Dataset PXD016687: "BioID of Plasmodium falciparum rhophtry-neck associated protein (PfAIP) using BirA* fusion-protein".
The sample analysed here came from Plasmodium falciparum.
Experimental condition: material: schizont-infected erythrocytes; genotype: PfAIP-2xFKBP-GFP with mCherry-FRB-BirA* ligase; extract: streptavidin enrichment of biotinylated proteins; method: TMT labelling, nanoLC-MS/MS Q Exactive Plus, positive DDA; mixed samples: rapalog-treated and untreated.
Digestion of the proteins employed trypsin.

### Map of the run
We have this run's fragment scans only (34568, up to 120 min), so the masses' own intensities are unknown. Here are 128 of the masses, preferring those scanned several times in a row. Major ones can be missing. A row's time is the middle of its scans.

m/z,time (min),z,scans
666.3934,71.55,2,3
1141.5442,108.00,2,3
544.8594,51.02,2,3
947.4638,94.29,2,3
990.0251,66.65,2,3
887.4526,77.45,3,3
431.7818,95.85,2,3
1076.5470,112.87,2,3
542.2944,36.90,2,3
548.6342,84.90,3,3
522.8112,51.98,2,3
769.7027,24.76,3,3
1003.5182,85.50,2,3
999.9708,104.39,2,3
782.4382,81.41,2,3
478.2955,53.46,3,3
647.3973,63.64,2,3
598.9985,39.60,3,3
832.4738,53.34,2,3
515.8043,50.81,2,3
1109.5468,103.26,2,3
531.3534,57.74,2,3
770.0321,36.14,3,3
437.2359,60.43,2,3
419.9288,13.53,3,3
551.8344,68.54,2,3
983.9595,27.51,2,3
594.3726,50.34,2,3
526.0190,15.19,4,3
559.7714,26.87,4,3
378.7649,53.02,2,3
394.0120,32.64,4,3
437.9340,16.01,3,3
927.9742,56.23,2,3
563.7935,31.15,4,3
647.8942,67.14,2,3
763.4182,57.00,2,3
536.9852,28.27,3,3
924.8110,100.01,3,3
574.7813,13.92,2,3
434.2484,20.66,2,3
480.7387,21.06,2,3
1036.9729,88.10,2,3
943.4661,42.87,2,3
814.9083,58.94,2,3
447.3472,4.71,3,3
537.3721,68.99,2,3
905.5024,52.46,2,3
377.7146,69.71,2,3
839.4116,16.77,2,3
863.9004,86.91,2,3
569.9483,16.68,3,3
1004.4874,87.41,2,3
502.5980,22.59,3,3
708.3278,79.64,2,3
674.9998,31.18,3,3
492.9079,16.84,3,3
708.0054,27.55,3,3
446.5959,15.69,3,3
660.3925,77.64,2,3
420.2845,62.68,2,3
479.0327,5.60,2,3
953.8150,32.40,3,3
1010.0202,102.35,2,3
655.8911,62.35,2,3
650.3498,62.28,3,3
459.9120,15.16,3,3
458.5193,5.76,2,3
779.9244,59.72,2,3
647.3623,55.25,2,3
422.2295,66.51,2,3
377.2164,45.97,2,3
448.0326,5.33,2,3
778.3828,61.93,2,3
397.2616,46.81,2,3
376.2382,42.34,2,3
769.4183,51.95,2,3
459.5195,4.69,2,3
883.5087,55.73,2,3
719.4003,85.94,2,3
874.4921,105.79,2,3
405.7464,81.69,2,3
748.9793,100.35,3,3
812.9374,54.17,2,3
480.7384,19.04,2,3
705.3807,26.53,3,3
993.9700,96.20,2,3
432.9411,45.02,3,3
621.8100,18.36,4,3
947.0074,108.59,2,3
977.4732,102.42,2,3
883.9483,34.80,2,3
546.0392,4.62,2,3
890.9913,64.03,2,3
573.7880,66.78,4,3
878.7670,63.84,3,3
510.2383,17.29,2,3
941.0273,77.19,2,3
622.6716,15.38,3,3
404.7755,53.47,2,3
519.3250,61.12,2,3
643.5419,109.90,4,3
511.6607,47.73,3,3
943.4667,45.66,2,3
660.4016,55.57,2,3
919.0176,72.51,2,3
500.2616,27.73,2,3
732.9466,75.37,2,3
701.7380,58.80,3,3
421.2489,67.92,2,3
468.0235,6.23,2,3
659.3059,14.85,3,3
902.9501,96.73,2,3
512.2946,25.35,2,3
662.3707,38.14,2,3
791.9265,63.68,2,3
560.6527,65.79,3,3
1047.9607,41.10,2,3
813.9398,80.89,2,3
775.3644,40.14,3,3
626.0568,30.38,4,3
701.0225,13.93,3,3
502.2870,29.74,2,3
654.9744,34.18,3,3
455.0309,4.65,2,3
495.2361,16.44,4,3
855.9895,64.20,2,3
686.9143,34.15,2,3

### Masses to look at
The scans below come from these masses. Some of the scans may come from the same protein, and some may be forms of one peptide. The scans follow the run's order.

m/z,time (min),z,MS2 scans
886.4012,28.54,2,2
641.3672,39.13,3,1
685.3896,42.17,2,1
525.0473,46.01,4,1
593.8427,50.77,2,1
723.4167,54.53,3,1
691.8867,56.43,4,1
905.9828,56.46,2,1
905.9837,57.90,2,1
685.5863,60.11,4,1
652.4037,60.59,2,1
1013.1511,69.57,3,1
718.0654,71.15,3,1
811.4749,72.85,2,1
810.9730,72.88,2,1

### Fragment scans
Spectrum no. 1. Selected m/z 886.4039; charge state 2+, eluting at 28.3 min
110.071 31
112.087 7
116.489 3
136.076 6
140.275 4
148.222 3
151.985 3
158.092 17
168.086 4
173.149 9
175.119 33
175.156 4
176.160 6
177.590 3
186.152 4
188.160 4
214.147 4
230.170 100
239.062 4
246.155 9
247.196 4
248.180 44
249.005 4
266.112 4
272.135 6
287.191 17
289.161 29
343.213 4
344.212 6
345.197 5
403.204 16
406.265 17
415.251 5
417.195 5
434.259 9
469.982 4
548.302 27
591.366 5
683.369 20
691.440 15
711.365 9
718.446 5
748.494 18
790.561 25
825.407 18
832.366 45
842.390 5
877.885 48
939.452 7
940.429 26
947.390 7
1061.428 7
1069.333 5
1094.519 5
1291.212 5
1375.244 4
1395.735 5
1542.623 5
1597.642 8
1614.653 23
Peptide call: [TMT6plex]-GFNYNN[Deamidated]NSNNNNR, 0.95
From: RNA helicase (PF3D7_1445900, Q8IL13)
Assigned peaks: imm(R-NH3) = 112.087; imm(Y) = 136.076; y1-NH3 = 158.092; y1 = 175.119; cleaved tag = 230.170; y2-NH3 = 272.135; b1 = 287.191; y2 = 289.161; y3 = 403.204; a2 = 406.265; b2 = 434.259; b3 = 548.302; a4 = 683.369; b4 = 711.365; b5 = 825.407; y7 = 832.366; p-NH3++ = 877.885; b6 = 940.429; y8 = 947.390; y9 = 1061.428

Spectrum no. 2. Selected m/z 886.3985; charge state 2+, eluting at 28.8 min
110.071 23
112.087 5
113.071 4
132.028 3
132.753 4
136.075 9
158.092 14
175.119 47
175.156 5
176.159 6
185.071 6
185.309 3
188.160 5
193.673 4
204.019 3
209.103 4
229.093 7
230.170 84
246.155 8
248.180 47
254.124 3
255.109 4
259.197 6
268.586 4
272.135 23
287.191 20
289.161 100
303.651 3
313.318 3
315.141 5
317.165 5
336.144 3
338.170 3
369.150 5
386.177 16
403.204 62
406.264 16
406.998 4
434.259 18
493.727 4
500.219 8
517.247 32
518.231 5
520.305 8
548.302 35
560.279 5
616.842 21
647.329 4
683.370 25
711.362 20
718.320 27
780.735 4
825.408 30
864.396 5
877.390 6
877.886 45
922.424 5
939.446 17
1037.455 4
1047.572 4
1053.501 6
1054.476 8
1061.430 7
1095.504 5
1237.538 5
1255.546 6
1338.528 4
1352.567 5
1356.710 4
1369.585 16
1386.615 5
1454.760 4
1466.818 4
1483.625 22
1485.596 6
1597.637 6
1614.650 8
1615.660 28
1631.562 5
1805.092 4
Same precursor as scan 1. A modification may sit on another residue here, which would move the fragments between the two sites. Shared peaks include that scan's b2, b3, b4, b5, y1, y2, y3 and y9.
Peptide call: [TMT6plex]-GFNYNNN[Deamidated]SNNNNR, 0.98
From: RNA helicase (PF3D7_1445900, Q8IL13)
Assigned peaks: imm(R-NH3) = 112.087; imm(Y) = 136.075; y1-NH3 = 158.092; y1 = 175.119; internal NN = 229.093; cleaved tag = 230.170; a1 = 259.197; y2-NH3 = 272.135; b1 = 287.191; y2 = 289.161; y3-NH3 = 386.177; y3 = 403.204; a2 = 406.264; b2 = 434.259; y4-NH3 = 500.219; y4 = 517.247; a3 = 520.305; b3 = 548.302; a4 = 683.370; b4 = 711.362; y6 = 718.320; b5 = 825.408; p-H2O++ = 877.390; p-NH3++ = 877.886; b6-NH3 = 922.424; b6 = 939.446; b7-NH3 = 1037.455; b7 = 1054.476; y9 = 1061.430; b9-H2O = 1237.538; b9 = 1255.546; y11 = 1338.528; b10-NH3 = 1352.567; b10 = 1369.585; b11 = 1483.625; y12 = 1485.596

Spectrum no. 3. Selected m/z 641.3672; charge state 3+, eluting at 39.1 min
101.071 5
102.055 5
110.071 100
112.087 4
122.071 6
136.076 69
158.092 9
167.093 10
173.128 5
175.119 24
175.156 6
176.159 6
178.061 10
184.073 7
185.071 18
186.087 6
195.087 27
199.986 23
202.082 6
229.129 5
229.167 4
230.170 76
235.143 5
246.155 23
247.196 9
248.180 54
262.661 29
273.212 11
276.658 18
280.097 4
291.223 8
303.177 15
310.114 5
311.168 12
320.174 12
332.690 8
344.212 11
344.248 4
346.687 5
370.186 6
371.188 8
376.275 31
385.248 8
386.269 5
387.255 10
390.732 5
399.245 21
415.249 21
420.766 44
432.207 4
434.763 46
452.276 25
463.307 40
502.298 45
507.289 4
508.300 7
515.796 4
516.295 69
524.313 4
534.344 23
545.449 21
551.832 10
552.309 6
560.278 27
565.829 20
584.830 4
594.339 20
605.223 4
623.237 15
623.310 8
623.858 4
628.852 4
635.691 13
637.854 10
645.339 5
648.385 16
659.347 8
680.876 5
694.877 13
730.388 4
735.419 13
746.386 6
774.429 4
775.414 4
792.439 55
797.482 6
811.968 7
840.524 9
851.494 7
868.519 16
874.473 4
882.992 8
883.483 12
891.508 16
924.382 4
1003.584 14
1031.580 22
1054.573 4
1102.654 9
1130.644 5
Peptide call: [TMT6plex]-RPLSNAYVGSNASK[TMT6plex], 0.99
From: Ubiquitin-like protein, putative (PF3D7_0922100, Q8I2T2)
Assigned peaks: imm(R-NH3) = 112.087; imm(Y) = 136.076; cleaved tag = 230.170; y1 = 376.275; b1 = 386.269; b5-NH3++ = 390.732; b5++ = 399.245; b6++ = 434.763; y2 = 463.307; b7-H2O++ = 507.289; b7++ = 516.295; y3 = 534.344; b8++ = 565.829; b9++ = 594.339; b10-H2O++ = 628.852; p-NH3+++ = 635.691; b10++ = 637.854; y4 = 648.385; b11++ = 694.877; b12++ = 730.388; y5 = 735.419; y6-H2O = 774.429; y6-NH3 = 775.414; y6 = 792.439; b5 = 797.482; a6 = 840.524; b6-NH3 = 851.494; b6 = 868.519; y7-NH3 = 874.473; y7 = 891.508; a7 = 1003.584; b7 = 1031.580; y8 = 1054.573; a8 = 1102.654; b8 = 1130.644

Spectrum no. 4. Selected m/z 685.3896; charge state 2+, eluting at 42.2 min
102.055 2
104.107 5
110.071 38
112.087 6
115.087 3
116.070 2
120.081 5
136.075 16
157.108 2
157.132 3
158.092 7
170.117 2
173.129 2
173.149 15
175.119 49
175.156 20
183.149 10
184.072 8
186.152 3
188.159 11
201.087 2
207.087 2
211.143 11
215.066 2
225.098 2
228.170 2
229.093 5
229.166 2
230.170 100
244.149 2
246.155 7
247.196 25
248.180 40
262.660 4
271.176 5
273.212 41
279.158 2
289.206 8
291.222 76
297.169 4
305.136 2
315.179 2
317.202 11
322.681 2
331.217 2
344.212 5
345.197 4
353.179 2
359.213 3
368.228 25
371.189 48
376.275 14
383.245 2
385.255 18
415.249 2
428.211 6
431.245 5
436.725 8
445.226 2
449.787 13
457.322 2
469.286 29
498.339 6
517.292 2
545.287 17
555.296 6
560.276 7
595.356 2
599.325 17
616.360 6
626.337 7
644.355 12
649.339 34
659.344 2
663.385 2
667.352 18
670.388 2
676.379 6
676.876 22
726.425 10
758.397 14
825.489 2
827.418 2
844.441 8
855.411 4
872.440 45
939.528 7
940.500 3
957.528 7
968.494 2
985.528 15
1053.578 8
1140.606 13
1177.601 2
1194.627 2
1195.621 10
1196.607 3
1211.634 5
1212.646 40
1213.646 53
Peptide call: [TMT6plex]-SNNVNNIPLR, 0.99
From: RNA helicase (PF3D7_1445900, Q8IL13)
Assigned peaks: imm(R-NH3) = 112.087; y1-H2O = 157.108; y1-NH3 = 158.092; y1 = 175.119; cleaved tag = 230.170; y2-NH3 = 271.176; a1 = 289.206; b1 = 317.202; y3-NH3 = 368.228; y3 = 385.255; b2 = 431.245; y4 = 498.339; a3 = 517.292; b3 = 545.287; y5-NH3 = 595.356; a4 = 616.360; b4 = 644.355; p-H2O++ = 676.379; p-NH3++ = 676.876; y6 = 726.425; b5 = 758.397; y7 = 825.489; a6 = 844.441; b6-NH3 = 855.411; b6 = 872.440; y8 = 939.528; a7 = 957.528; b7-NH3 = 968.494; b7 = 985.528; y9 = 1053.578

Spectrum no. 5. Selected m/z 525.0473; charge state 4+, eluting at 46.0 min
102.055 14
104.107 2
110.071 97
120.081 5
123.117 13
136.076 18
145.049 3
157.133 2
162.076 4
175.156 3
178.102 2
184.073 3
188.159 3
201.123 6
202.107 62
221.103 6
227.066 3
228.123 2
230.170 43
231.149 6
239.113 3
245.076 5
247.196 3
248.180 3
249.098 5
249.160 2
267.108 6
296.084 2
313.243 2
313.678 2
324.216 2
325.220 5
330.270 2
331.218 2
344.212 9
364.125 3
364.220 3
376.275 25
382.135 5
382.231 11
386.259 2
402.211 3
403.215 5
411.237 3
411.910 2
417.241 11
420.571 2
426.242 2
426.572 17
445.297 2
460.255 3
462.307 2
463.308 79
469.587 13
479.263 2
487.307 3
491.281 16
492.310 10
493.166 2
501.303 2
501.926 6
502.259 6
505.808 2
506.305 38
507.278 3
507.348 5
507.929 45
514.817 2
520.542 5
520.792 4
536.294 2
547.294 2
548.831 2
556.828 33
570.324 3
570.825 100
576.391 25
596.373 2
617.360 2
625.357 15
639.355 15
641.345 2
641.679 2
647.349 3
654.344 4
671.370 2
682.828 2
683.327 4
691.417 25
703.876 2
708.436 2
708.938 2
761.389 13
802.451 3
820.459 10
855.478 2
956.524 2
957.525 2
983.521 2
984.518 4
Peptide call: [TMT6plex]-NFYK[TMT6plex]EHEDISK[TMT6plex], 0.99
From: RNA helicase (PF3D7_1445900, Q8IL13)
Assigned peaks: imm(E) = 102.055; imm(H) = 110.071; imm(F) = 120.081; imm(Y) = 136.076; internal IS = 201.123; internal ED-H2O = 227.066; cleaved tag = 230.170; internal EH-CO = 239.113; internal ED = 245.076; internal EH-H2O = 249.098; internal EH = 267.108; b1 = 344.212; internal HED-H2O = 364.125; y1 = 376.275; internal HED = 382.135; b6+++ = 426.572; y2-H2O = 445.297; y2 = 463.308; b7+++ = 469.587; y6++ = 479.263; internal K[TMT6plex]E = 487.307; b2 = 491.281; b4++ = 506.305; b8+++ = 507.929; p-H2O++++ = 520.542; p-NH3++++ = 520.792; y9+++ = 536.294; b5++ = 570.825; y3 = 576.391; b6++ = 639.355; b3 = 654.344; y4 = 691.417; b7++ = 703.876; b8++ = 761.389; y5-H2O = 802.451; y5 = 820.459; y6 = 957.525

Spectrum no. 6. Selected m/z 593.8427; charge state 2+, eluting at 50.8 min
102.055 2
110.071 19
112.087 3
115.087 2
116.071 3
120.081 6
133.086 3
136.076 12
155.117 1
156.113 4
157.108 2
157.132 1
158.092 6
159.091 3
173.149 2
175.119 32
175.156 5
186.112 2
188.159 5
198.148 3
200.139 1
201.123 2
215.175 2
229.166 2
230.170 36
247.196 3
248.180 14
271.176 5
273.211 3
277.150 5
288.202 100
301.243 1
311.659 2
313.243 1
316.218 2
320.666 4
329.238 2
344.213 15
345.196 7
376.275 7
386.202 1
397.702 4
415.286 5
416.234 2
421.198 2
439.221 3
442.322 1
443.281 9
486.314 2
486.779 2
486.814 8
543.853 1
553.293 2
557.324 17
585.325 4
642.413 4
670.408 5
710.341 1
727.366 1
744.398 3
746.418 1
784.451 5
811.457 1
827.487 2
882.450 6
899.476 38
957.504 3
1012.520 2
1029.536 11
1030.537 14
Peptide call: [TMT6plex]-NVNINDIR, 0.99
From: Ubiquitin-like protein, putative (PF3D7_0922100, Q8I2T2)
Assigned peaks: imm(R-NH3) = 112.087; y1-H2O = 157.108; y1-NH3 = 158.092; y1 = 175.119; cleaved tag = 230.170; y2-NH3 = 271.176; y2 = 288.202; a1 = 316.218; b1 = 344.213; y3-NH3 = 386.202; a2 = 415.286; b2 = 443.281; b3 = 557.324; p-NH3++ = 585.325; a4 = 642.413; b4 = 670.408; y6-NH3 = 727.366; y6 = 744.398; b5 = 784.451; b6-NH3 = 882.450; b6 = 899.476

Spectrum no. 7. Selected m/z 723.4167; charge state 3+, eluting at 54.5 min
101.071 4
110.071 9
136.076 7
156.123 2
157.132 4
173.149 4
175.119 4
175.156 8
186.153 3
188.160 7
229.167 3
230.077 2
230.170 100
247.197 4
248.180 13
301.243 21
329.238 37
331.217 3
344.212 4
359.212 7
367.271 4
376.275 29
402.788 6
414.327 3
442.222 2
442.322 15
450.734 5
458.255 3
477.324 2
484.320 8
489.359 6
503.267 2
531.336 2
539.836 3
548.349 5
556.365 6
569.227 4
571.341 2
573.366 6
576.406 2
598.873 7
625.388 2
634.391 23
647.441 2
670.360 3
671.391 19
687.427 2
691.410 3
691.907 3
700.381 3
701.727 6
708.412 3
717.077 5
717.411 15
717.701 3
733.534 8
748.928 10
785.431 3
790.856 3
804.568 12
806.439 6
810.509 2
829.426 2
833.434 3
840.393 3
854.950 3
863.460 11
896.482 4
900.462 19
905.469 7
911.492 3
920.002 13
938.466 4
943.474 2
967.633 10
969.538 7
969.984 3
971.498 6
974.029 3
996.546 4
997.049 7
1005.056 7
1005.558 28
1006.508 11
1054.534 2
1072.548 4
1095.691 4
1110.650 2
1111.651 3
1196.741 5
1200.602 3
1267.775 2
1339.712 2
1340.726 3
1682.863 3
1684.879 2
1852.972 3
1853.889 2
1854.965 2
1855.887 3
Peptide call: [TMT6plex]-VINDNDATQYAK[TMT6plex]K[TMT6plex] as its M+1 isotope, 0.99
From: Small GTPase rab11 (rab11, Q25999)
Assigned peaks: imm(Q) = 101.071; imm(Y) = 136.076; internal ND = 230.077; cleaved tag = 230.170; a1 = 301.243; b1 = 329.238; y2++ = 367.271; y1 = 376.275; y3++ = 402.788; a2 = 414.327; b2 = 442.322; y4++ = 484.320; y5-NH3++ = 539.836; y5++ = 548.349; b3 = 556.365; y6++ = 598.873; y7-H2O++ = 625.388; y7++ = 634.391; b4 = 671.391; y8++ = 691.907; p-H2O+++ = 717.077; p-NH3+++ = 717.411; y2 = 733.534; y9++ = 748.928; b5 = 785.431; y3 = 804.568; y10++ = 806.439; y11-NH3++ = 854.950; y11++ = 863.460; b12++ = 896.482; b6 = 900.462; y12-NH3++ = 911.492; y12++ = 920.002; y4 = 967.633; b7 = 971.498; b8-H2O = 1054.534; b8 = 1072.548; y5 = 1095.691; y6 = 1196.741; b9 = 1200.602; y7 = 1267.775

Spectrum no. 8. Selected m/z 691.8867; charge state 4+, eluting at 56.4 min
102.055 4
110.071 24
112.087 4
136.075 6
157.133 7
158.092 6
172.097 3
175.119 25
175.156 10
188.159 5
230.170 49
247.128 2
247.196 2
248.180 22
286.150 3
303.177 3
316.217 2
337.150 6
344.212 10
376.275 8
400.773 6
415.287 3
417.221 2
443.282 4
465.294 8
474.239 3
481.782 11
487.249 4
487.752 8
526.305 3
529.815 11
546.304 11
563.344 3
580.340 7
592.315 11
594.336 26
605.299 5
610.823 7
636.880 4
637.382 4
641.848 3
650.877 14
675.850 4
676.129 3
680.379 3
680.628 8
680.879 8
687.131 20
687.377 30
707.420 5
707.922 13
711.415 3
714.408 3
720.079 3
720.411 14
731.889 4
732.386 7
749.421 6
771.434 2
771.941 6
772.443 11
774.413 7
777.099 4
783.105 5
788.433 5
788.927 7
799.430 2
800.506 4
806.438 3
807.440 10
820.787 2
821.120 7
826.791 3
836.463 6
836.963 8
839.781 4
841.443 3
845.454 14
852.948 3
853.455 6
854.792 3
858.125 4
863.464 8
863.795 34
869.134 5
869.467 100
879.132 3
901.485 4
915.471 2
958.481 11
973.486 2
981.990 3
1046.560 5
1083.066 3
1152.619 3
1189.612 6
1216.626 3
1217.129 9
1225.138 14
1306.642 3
Peptide call: [TMT6plex]-NVK[TMT6plex]EEEILEEEK[TMT6plex]STNQR as its M+2 isotope, 0.99
From: Ubiquitin-like protein, putative (PF3D7_0922100, Q8I2T2)
Assigned peaks: imm(E) = 102.055; imm(R-NH3) = 112.087; y1-NH3 = 158.092; y1 = 175.119; cleaved tag = 230.170; y2-NH3 = 286.150; y2 = 303.177; a1 = 316.217; b1 = 344.212; b3++ = 400.773; a2 = 415.287; y3 = 417.221; b2 = 443.282; b4++ = 465.294; y6++ = 481.782; b5++ = 529.815; y7++ = 546.304; b6++ = 594.336; y5 = 605.299; y8++ = 610.823; b7++ = 650.877; p-NH3++++ = 687.131; p-NH3++++ iso1 = 687.377; b8++ = 707.420; b8++ iso1 = 707.922; b12+++ = 720.079; b12+++ iso1 = 720.411; y10++ = 731.889; y10++ iso1 = 732.386; b9++ = 771.941; b9++ iso1 = 772.443; y11++ = 788.433; b15+++ = 820.787; b15+++ iso1 = 821.120; b10++ = 836.463; b10++ iso1 = 836.963; y12++ = 852.948; y12++ iso1 = 853.455; b16+++ = 863.464; b16+++ iso1 = 863.795; y14-NH3++ = 973.486; y14++ = 981.990

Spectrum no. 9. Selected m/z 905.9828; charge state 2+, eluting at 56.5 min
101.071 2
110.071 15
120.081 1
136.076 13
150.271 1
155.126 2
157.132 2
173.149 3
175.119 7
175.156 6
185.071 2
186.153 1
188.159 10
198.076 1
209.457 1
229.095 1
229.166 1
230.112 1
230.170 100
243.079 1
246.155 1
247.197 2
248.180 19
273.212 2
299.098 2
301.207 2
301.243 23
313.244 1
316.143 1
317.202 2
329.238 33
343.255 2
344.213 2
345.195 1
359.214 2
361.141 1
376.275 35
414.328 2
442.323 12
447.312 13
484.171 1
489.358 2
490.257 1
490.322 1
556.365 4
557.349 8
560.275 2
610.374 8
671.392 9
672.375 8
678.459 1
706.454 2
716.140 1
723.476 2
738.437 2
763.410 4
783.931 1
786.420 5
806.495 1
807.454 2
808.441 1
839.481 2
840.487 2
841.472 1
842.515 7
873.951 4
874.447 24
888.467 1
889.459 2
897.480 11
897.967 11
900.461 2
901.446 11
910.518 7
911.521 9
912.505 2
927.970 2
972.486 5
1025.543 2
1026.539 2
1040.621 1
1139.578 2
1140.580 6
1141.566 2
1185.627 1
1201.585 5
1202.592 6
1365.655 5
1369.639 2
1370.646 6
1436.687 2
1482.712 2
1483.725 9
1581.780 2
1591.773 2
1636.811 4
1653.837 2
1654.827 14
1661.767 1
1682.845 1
Peptide call: [TMT6plex]-VINDN[Deamidated]DATQYAK[TMT6plex], 0.60; or [TMT6plex]-VIN[Deamidated]DNDATQYAK[TMT6plex], 0.40
The site of the modification is ambiguous.
From: Small GTPase rab11 (rab11, Q25999)
Assigned peaks, assuming the first: imm(Q) = 101.071; imm(Y) = 136.076; cleaved tag = 230.170; a1 = 301.243; b1 = 329.238; y1 = 376.275; a2 = 414.328; b2 = 442.323; y2 = 447.312; b3 = 556.365; y3 = 610.374; b4 = 671.392; y4 = 738.437; b5 = 786.420; y5 = 839.481; b6 = 901.446; y6 = 910.518; b7 = 972.486; y7 = 1025.543; y7 iso1 = 1026.539; y8 = 1140.580; b9 = 1201.585; b9 iso1 = 1202.592; y10 = 1369.639; y11 = 1482.712

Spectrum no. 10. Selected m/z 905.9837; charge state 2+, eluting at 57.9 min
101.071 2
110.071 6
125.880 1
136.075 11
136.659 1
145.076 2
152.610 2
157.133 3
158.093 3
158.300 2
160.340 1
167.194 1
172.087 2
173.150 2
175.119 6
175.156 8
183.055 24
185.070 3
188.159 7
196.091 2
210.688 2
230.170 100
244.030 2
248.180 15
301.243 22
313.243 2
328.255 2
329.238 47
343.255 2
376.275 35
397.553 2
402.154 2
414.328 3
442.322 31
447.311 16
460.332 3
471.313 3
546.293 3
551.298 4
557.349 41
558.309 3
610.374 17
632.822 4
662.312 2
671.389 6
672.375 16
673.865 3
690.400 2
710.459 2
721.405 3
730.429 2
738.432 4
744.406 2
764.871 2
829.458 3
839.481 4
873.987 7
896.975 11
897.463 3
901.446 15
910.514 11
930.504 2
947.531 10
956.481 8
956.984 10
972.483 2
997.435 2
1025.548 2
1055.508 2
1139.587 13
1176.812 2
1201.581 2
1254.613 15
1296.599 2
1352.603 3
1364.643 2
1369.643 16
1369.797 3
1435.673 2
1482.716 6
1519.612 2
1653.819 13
Peptide call: [TMT6plex]-VIN[Deamidated]DNDATQYAK[TMT6plex], 0.99
From: Small GTPase rab11 (rab11, Q25999)
Assigned peaks: imm(Q) = 101.071; imm(Y) = 136.075; cleaved tag = 230.170; a1 = 301.243; b1 = 329.238; y1 = 376.275; a2 = 414.328; b2 = 442.322; y2 = 447.311; b3 = 557.349; y3 = 610.374; b4 = 672.375; y4-NH3 = 721.405; y4 = 738.432; y5 = 839.481; p-H2O++ = 896.975; p-NH3++ = 897.463; b6 = 901.446; y6 = 910.514; b7 = 972.483; y7 = 1025.548; b8-H2O = 1055.508; y8 = 1139.587; b9 = 1201.581; y9 = 1254.613; y10-NH3 = 1352.603; b10 = 1364.643; y10 = 1369.643; y11 = 1482.716

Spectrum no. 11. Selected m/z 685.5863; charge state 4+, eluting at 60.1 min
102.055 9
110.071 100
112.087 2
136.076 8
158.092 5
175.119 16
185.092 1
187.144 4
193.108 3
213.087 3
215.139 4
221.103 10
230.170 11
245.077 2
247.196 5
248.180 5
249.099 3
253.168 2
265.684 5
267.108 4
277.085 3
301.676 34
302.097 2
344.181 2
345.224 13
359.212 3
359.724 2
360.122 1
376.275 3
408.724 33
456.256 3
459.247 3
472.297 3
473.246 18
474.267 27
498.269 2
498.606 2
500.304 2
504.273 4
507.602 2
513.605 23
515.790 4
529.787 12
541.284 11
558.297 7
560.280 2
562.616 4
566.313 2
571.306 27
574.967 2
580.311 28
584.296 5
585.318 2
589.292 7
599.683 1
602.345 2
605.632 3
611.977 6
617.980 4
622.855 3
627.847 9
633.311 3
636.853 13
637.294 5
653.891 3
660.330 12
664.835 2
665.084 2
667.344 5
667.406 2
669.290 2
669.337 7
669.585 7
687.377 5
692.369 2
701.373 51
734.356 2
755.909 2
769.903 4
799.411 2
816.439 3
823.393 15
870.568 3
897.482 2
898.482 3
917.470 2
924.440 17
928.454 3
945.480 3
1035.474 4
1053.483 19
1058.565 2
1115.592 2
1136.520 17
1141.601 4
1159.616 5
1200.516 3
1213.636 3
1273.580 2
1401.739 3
Peptide call: [TMT6plex]-RTDVDEITIEHM[Oxidation]ETYADEGLR as its M+1 isotope, 0.99
From: Phospholipid-transporting ATPase (ATPase2, Q9U421)
Assigned peaks: imm(E) = 102.055; imm(H) = 110.071; imm(R-NH3) = 112.087; imm(Y) = 136.076; y1-NH3 = 158.092; y1 = 175.119; internal IT-CO = 187.144; internal IT = 215.139; cleaved tag = 230.170; internal DE = 245.077; internal EH-H2O = 249.099; internal EH = 267.108; internal M[Oxidation]E = 277.085; b3++ = 301.676; internal DEG = 302.097; internal EIT = 344.181; y3 = 345.224; b5++ = 408.724; y4-H2O = 456.256; b6++ = 473.246; y4 = 474.267; b11+++ = 513.605; b7++ = 529.787; b12+++ = 562.616; b8-H2O++ = 571.306; b8++ = 580.311; b3-NH3 = 585.318; y5 = 589.292; b3 = 602.345; b13+++ = 605.632; b9-H2O++ = 627.847; b9++ = 636.853; y11-CH4SO++ = 637.294; y6 = 660.330; y11++ = 669.290; p-CH4SO++++ = 669.337; p-CH4SO++++ iso1 = 669.585; b10-H2O++ = 692.369; b10++ = 701.373; b11++ = 769.903; b5-NH3 = 799.411; b5 = 816.439; y7 = 823.393; y8 = 924.440; b6-NH3 = 928.454; b6 = 945.480; y9-H2O = 1035.474; y9 = 1053.483; b7 = 1058.565; y10-CH4SO = 1136.520; b8-H2O = 1141.601; b8 = 1159.616; y10 = 1200.516; y11-CH4SO = 1273.580; b10 = 1401.739

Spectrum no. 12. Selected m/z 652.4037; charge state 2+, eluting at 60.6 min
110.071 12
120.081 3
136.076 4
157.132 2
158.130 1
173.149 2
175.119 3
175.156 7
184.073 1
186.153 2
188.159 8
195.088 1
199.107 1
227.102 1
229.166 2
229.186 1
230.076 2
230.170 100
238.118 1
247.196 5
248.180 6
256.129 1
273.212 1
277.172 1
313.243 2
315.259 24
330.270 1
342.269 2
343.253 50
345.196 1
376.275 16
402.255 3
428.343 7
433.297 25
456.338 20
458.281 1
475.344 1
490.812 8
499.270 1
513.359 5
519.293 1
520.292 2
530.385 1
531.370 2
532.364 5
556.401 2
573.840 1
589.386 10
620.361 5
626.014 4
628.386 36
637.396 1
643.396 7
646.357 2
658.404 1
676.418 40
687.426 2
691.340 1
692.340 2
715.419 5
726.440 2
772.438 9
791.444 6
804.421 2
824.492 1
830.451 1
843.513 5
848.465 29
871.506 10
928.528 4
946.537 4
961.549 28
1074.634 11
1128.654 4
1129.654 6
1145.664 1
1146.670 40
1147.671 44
Peptide call: [TMT6plex]-LIGDSGVGK[TMT6plex], 0.90
From: Small GTPase rab11 (rab11, Q25999)
Assigned peaks: cleaved tag = 230.170; a1 = 315.259; b1 = 343.253; y1 = 376.275; a2 = 428.343; y2 = 433.297; b2 = 456.338; b3 = 513.359; y3 = 532.364; y4 = 589.386; b4 = 628.386; p-H2O++ = 643.396; y5-H2O = 658.404; y5 = 676.418; a5 = 687.426; b5 = 715.419; b6 = 772.438; y6 = 791.444; y7-H2O = 830.451; a7 = 843.513; y7 = 848.465; b7 = 871.506; b8 = 928.528; y8 = 961.549

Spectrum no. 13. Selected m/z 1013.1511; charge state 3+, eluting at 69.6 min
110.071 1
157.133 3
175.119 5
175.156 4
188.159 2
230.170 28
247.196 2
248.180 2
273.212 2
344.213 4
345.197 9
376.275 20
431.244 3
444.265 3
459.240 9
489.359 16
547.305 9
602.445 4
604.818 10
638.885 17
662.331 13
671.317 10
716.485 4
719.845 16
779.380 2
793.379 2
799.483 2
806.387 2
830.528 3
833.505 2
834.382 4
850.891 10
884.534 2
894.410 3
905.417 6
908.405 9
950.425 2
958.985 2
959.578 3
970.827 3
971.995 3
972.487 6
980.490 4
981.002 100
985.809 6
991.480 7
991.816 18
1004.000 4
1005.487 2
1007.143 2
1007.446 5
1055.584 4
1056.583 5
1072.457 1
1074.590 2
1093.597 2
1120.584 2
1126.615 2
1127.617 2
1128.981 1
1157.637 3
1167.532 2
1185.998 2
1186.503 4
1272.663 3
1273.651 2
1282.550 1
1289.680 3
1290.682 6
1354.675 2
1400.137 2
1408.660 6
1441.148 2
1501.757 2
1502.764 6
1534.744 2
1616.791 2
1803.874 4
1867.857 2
Peptide call: [TMT6plex]-NYNK[TMT6plex]DDDDFDDM[Oxidation]DENNILK[TMT6plex] as its M+1 isotope, 0.99
From: Phospholipid-transporting ATPase (ATPase2, Q9U421)
Assigned peaks: cleaved tag = 230.170; b1 = 344.213; y1 = 376.275; y2 = 489.359; b5++ = 547.305; y3 = 602.445; b6++ = 604.818; b7++ = 662.331; y4 = 716.485; b8++ = 719.845; b9++ = 793.379; y5 = 830.528; b10++ = 850.891; b11++ = 908.405; y6 = 959.578; p-CH4SO+++ = 991.480; p-CH4SO+++ iso1 = 991.816; p-NH3+++ = 1007.143; y7-H2O = 1056.583; y7 = 1074.590; b5 = 1093.597; y8-CH4SO = 1157.637; y9-CH4SO = 1272.663

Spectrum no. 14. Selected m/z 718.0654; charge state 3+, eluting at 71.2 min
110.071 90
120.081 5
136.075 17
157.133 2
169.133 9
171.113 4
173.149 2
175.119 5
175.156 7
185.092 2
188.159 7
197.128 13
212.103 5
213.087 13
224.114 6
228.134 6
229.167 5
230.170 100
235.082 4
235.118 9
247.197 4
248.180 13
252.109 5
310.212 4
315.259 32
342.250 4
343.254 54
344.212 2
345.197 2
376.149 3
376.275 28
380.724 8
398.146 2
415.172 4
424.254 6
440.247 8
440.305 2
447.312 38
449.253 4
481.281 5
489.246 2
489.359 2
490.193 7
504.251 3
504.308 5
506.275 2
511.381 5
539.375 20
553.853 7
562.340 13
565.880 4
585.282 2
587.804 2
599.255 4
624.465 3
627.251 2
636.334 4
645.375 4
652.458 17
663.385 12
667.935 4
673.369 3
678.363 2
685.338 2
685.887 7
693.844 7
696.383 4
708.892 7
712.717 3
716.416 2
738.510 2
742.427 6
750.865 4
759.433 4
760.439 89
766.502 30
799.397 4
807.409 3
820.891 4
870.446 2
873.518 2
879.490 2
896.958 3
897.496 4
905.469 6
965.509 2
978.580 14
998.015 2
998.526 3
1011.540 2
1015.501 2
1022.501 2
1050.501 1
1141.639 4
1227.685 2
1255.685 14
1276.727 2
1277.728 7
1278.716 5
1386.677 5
Peptide call: [TMT6plex]-IPVINPDYNHPTDAK[TMT6plex], 0.99
From: Phospholipid-transporting ATPase (ATPase2, Q9U421)
Assigned peaks: imm(H) = 110.071; imm(Y) = 136.075; internal PV-CO = 169.133; internal PD-CO = 185.092; internal PV = 197.128; internal NP = 212.103; internal PD = 213.087; internal NH-CO = 224.114; internal IN = 228.134; cleaved tag = 230.170; internal HP = 235.118; internal NH = 252.109; internal PVI = 310.212; a1 = 315.259; b1 = 343.254; internal PDY = 376.149; y1 = 376.275; y5++ = 380.724; internal YNH = 415.172; internal PVIN = 424.254; y6-H2O++ = 440.247; b2 = 440.305; y2 = 447.312; y6++ = 449.253; internal NPDY = 490.193; y7++ = 506.275; a3 = 511.381; b3 = 539.375; y3 = 562.340; y8++ = 587.804; a4 = 624.465; internal PDYNH = 627.251; internal PVINPD = 636.334; y4-H2O = 645.375; b4 = 652.458; y4 = 663.385; y10-NH3++ = 685.338; y10++ = 693.844; a5 = 738.510; y5-H2O = 742.427; y11++ = 750.865; y5 = 760.439; b5 = 766.502; y12++ = 807.409; y6-H2O = 879.490; y14-NH3++ = 896.958; y6 = 897.496; y14++ = 905.469; b7 = 978.580; y7 = 1011.540; b8 = 1141.639; a9 = 1227.685; b9 = 1255.685; y10 = 1386.677

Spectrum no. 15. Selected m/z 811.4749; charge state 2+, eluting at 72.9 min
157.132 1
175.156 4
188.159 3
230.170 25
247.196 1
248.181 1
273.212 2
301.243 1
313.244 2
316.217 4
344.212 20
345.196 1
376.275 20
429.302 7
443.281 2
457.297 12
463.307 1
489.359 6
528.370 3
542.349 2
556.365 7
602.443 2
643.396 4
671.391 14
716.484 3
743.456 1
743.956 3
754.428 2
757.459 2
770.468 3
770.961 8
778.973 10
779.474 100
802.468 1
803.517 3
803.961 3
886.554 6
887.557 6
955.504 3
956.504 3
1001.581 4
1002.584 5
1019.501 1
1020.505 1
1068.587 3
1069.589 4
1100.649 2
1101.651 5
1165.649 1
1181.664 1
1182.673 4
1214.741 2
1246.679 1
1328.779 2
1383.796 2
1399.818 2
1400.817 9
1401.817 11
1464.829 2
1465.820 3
Peptide call: [TMT6plex]-NIVDM[Oxidation]SNLIK[TMT6plex] as its M+1 isotope, 0.99
From: Ubiquitin-like protein, putative (PF3D7_0922100, Q8I2T2)
Assigned peaks: cleaved tag = 230.170; a1 = 316.217; b1 = 344.212; y1 = 376.275; a2 = 429.302; b2 = 457.297; y2 = 489.359; a3 = 528.370; b3 = 556.365; y3 = 602.443; a4 = 643.396; b4 = 671.391; y4 = 716.484; b5-CH4SO = 754.428; p-CH4SO++ = 778.973; p-CH4SO++ iso1 = 779.474; y5 = 803.517; y6-CH4SO = 886.554; y6-CH4SO iso1 = 887.557; b7-CH4SO = 955.504; b7-CH4SO iso1 = 956.504; y7-CH4SO = 1001.581; y7-CH4SO iso1 = 1002.584; b7 = 1019.501; b7 iso1 = 1020.505; b8-CH4SO = 1068.587; b8-CH4SO iso1 = 1069.589; y8-CH4SO = 1100.649; y8-CH4SO iso1 = 1101.651; b9-CH4SO = 1181.664; b9-CH4SO iso1 = 1182.673

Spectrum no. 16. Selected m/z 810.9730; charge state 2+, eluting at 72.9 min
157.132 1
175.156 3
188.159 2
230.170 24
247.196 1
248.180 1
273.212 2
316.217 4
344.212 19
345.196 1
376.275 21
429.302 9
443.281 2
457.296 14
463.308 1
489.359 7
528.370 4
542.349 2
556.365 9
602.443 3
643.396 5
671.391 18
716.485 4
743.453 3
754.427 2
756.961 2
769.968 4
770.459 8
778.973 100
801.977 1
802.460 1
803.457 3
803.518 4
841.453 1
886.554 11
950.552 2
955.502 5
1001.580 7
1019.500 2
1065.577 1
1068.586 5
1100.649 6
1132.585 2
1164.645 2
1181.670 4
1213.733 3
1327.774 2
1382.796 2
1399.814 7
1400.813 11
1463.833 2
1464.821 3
Peptide call: [TMT6plex]-NIVDM[Oxidation]SNLIK[TMT6plex], 0.99
From: Ubiquitin-like protein, putative (PF3D7_0922100, Q8I2T2)
Assigned peaks: cleaved tag = 230.170; a1 = 316.217; b1 = 344.212; y1 = 376.275; a2 = 429.302; b2 = 457.296; y2 = 489.359; a3 = 528.370; b3 = 556.365; y3 = 602.443; a4 = 643.396; b4 = 671.391; y4 = 716.485; b5-CH4SO = 754.427; p-CH4SO++ = 778.973; p-NH3++ = 802.460; y5 = 803.518; y6-CH4SO = 886.554; y6 = 950.552; b7-CH4SO = 955.502; y7-CH4SO = 1001.580; b7 = 1019.500; y7 = 1065.577; b8-CH4SO = 1068.586; y8-CH4SO = 1100.649; b8 = 1132.585; y8 = 1164.645; b9-CH4SO = 1181.670; y9-CH4SO = 1213.733

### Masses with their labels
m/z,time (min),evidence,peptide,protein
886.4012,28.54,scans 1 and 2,[TMT6plex]-GFNYNNN[Deamidated]SNNNNR,RNA helicase (Q8IL13)
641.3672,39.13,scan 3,[TMT6plex]-RPLSNAYVGSNASK[TMT6plex],"Ubiquitin-like protein, putative (Q8I2T2)"
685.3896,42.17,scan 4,[TMT6plex]-SNNVNNIPLR,RNA helicase (Q8IL13)
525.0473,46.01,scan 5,[TMT6plex]-NFYK[TMT6plex]EHEDISK[TMT6plex],RNA helicase (Q8IL13)
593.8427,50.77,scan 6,[TMT6plex]-NVNINDIR,"Ubiquitin-like protein, putative (Q8I2T2)"
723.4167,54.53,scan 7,[TMT6plex]-VINDNDATQYAK[TMT6plex]K[TMT6plex] as its M+1 isotope,rab11
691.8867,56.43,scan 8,[TMT6plex]-NVK[TMT6plex]EEEILEEEK[TMT6plex]STNQR as its M+2 isotope,"Ubiquitin-like protein, putative (Q8I2T2)"
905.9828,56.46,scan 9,[TMT6plex]-VINDN[Deamidated]DATQYAK[TMT6plex] (site uncertain),rab11
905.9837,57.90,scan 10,[TMT6plex]-VIN[Deamidated]DNDATQYAK[TMT6plex],rab11
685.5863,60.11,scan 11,[TMT6plex]-RTDVDEITIEHM[Oxidation]ETYADEGLR as its M+1 isotope,ATPase2
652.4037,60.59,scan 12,[TMT6plex]-LIGDSGVGK[TMT6plex],rab11
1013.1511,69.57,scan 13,[TMT6plex]-NYNK[TMT6plex]DDDDFDDM[Oxidation]DENNILK[TMT6plex] as its M+1 isotope,ATPase2
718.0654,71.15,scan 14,[TMT6plex]-IPVINPDYNHPTDAK[TMT6plex],ATPase2
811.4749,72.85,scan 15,[TMT6plex]-NIVDM[Oxidation]SNLIK[TMT6plex] as its M+1 isotope,"Ubiquitin-like protein, putative (Q8I2T2)"
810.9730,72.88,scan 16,[TMT6plex]-NIVDM[Oxidation]SNLIK[TMT6plex],"Ubiquitin-like protein, putative (Q8I2T2)"

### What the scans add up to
- Scans 1, 2, 4 and 5: 3 peptides of RNA helicase (PF3D7_1445900, Q8IL13). These scans cover residues 3-15, 75-85 and 512-521 of its 527 residues.
- Scans 3, 6, 8, 15 and 16: 4 peptides of Ubiquitin-like protein, putative (PF3D7_0922100, Q8I2T2). These scans cover residues 42-49, 311-327, 699-708 and 1449-1462 of its 1542 residues.
- Scans 7, 9, 10 and 12: 3 peptides of Small GTPase rab11 (rab11, Q25999). These scans cover residues 16-24 and 134-146 of its 216 residues.
- Scans 11, 13 and 14: 3 peptides of Phospholipid-transporting ATPase (ATPase2, Q9U421). These scans cover residues 354-372, 824-838 and 947-967 of its 1555 residues.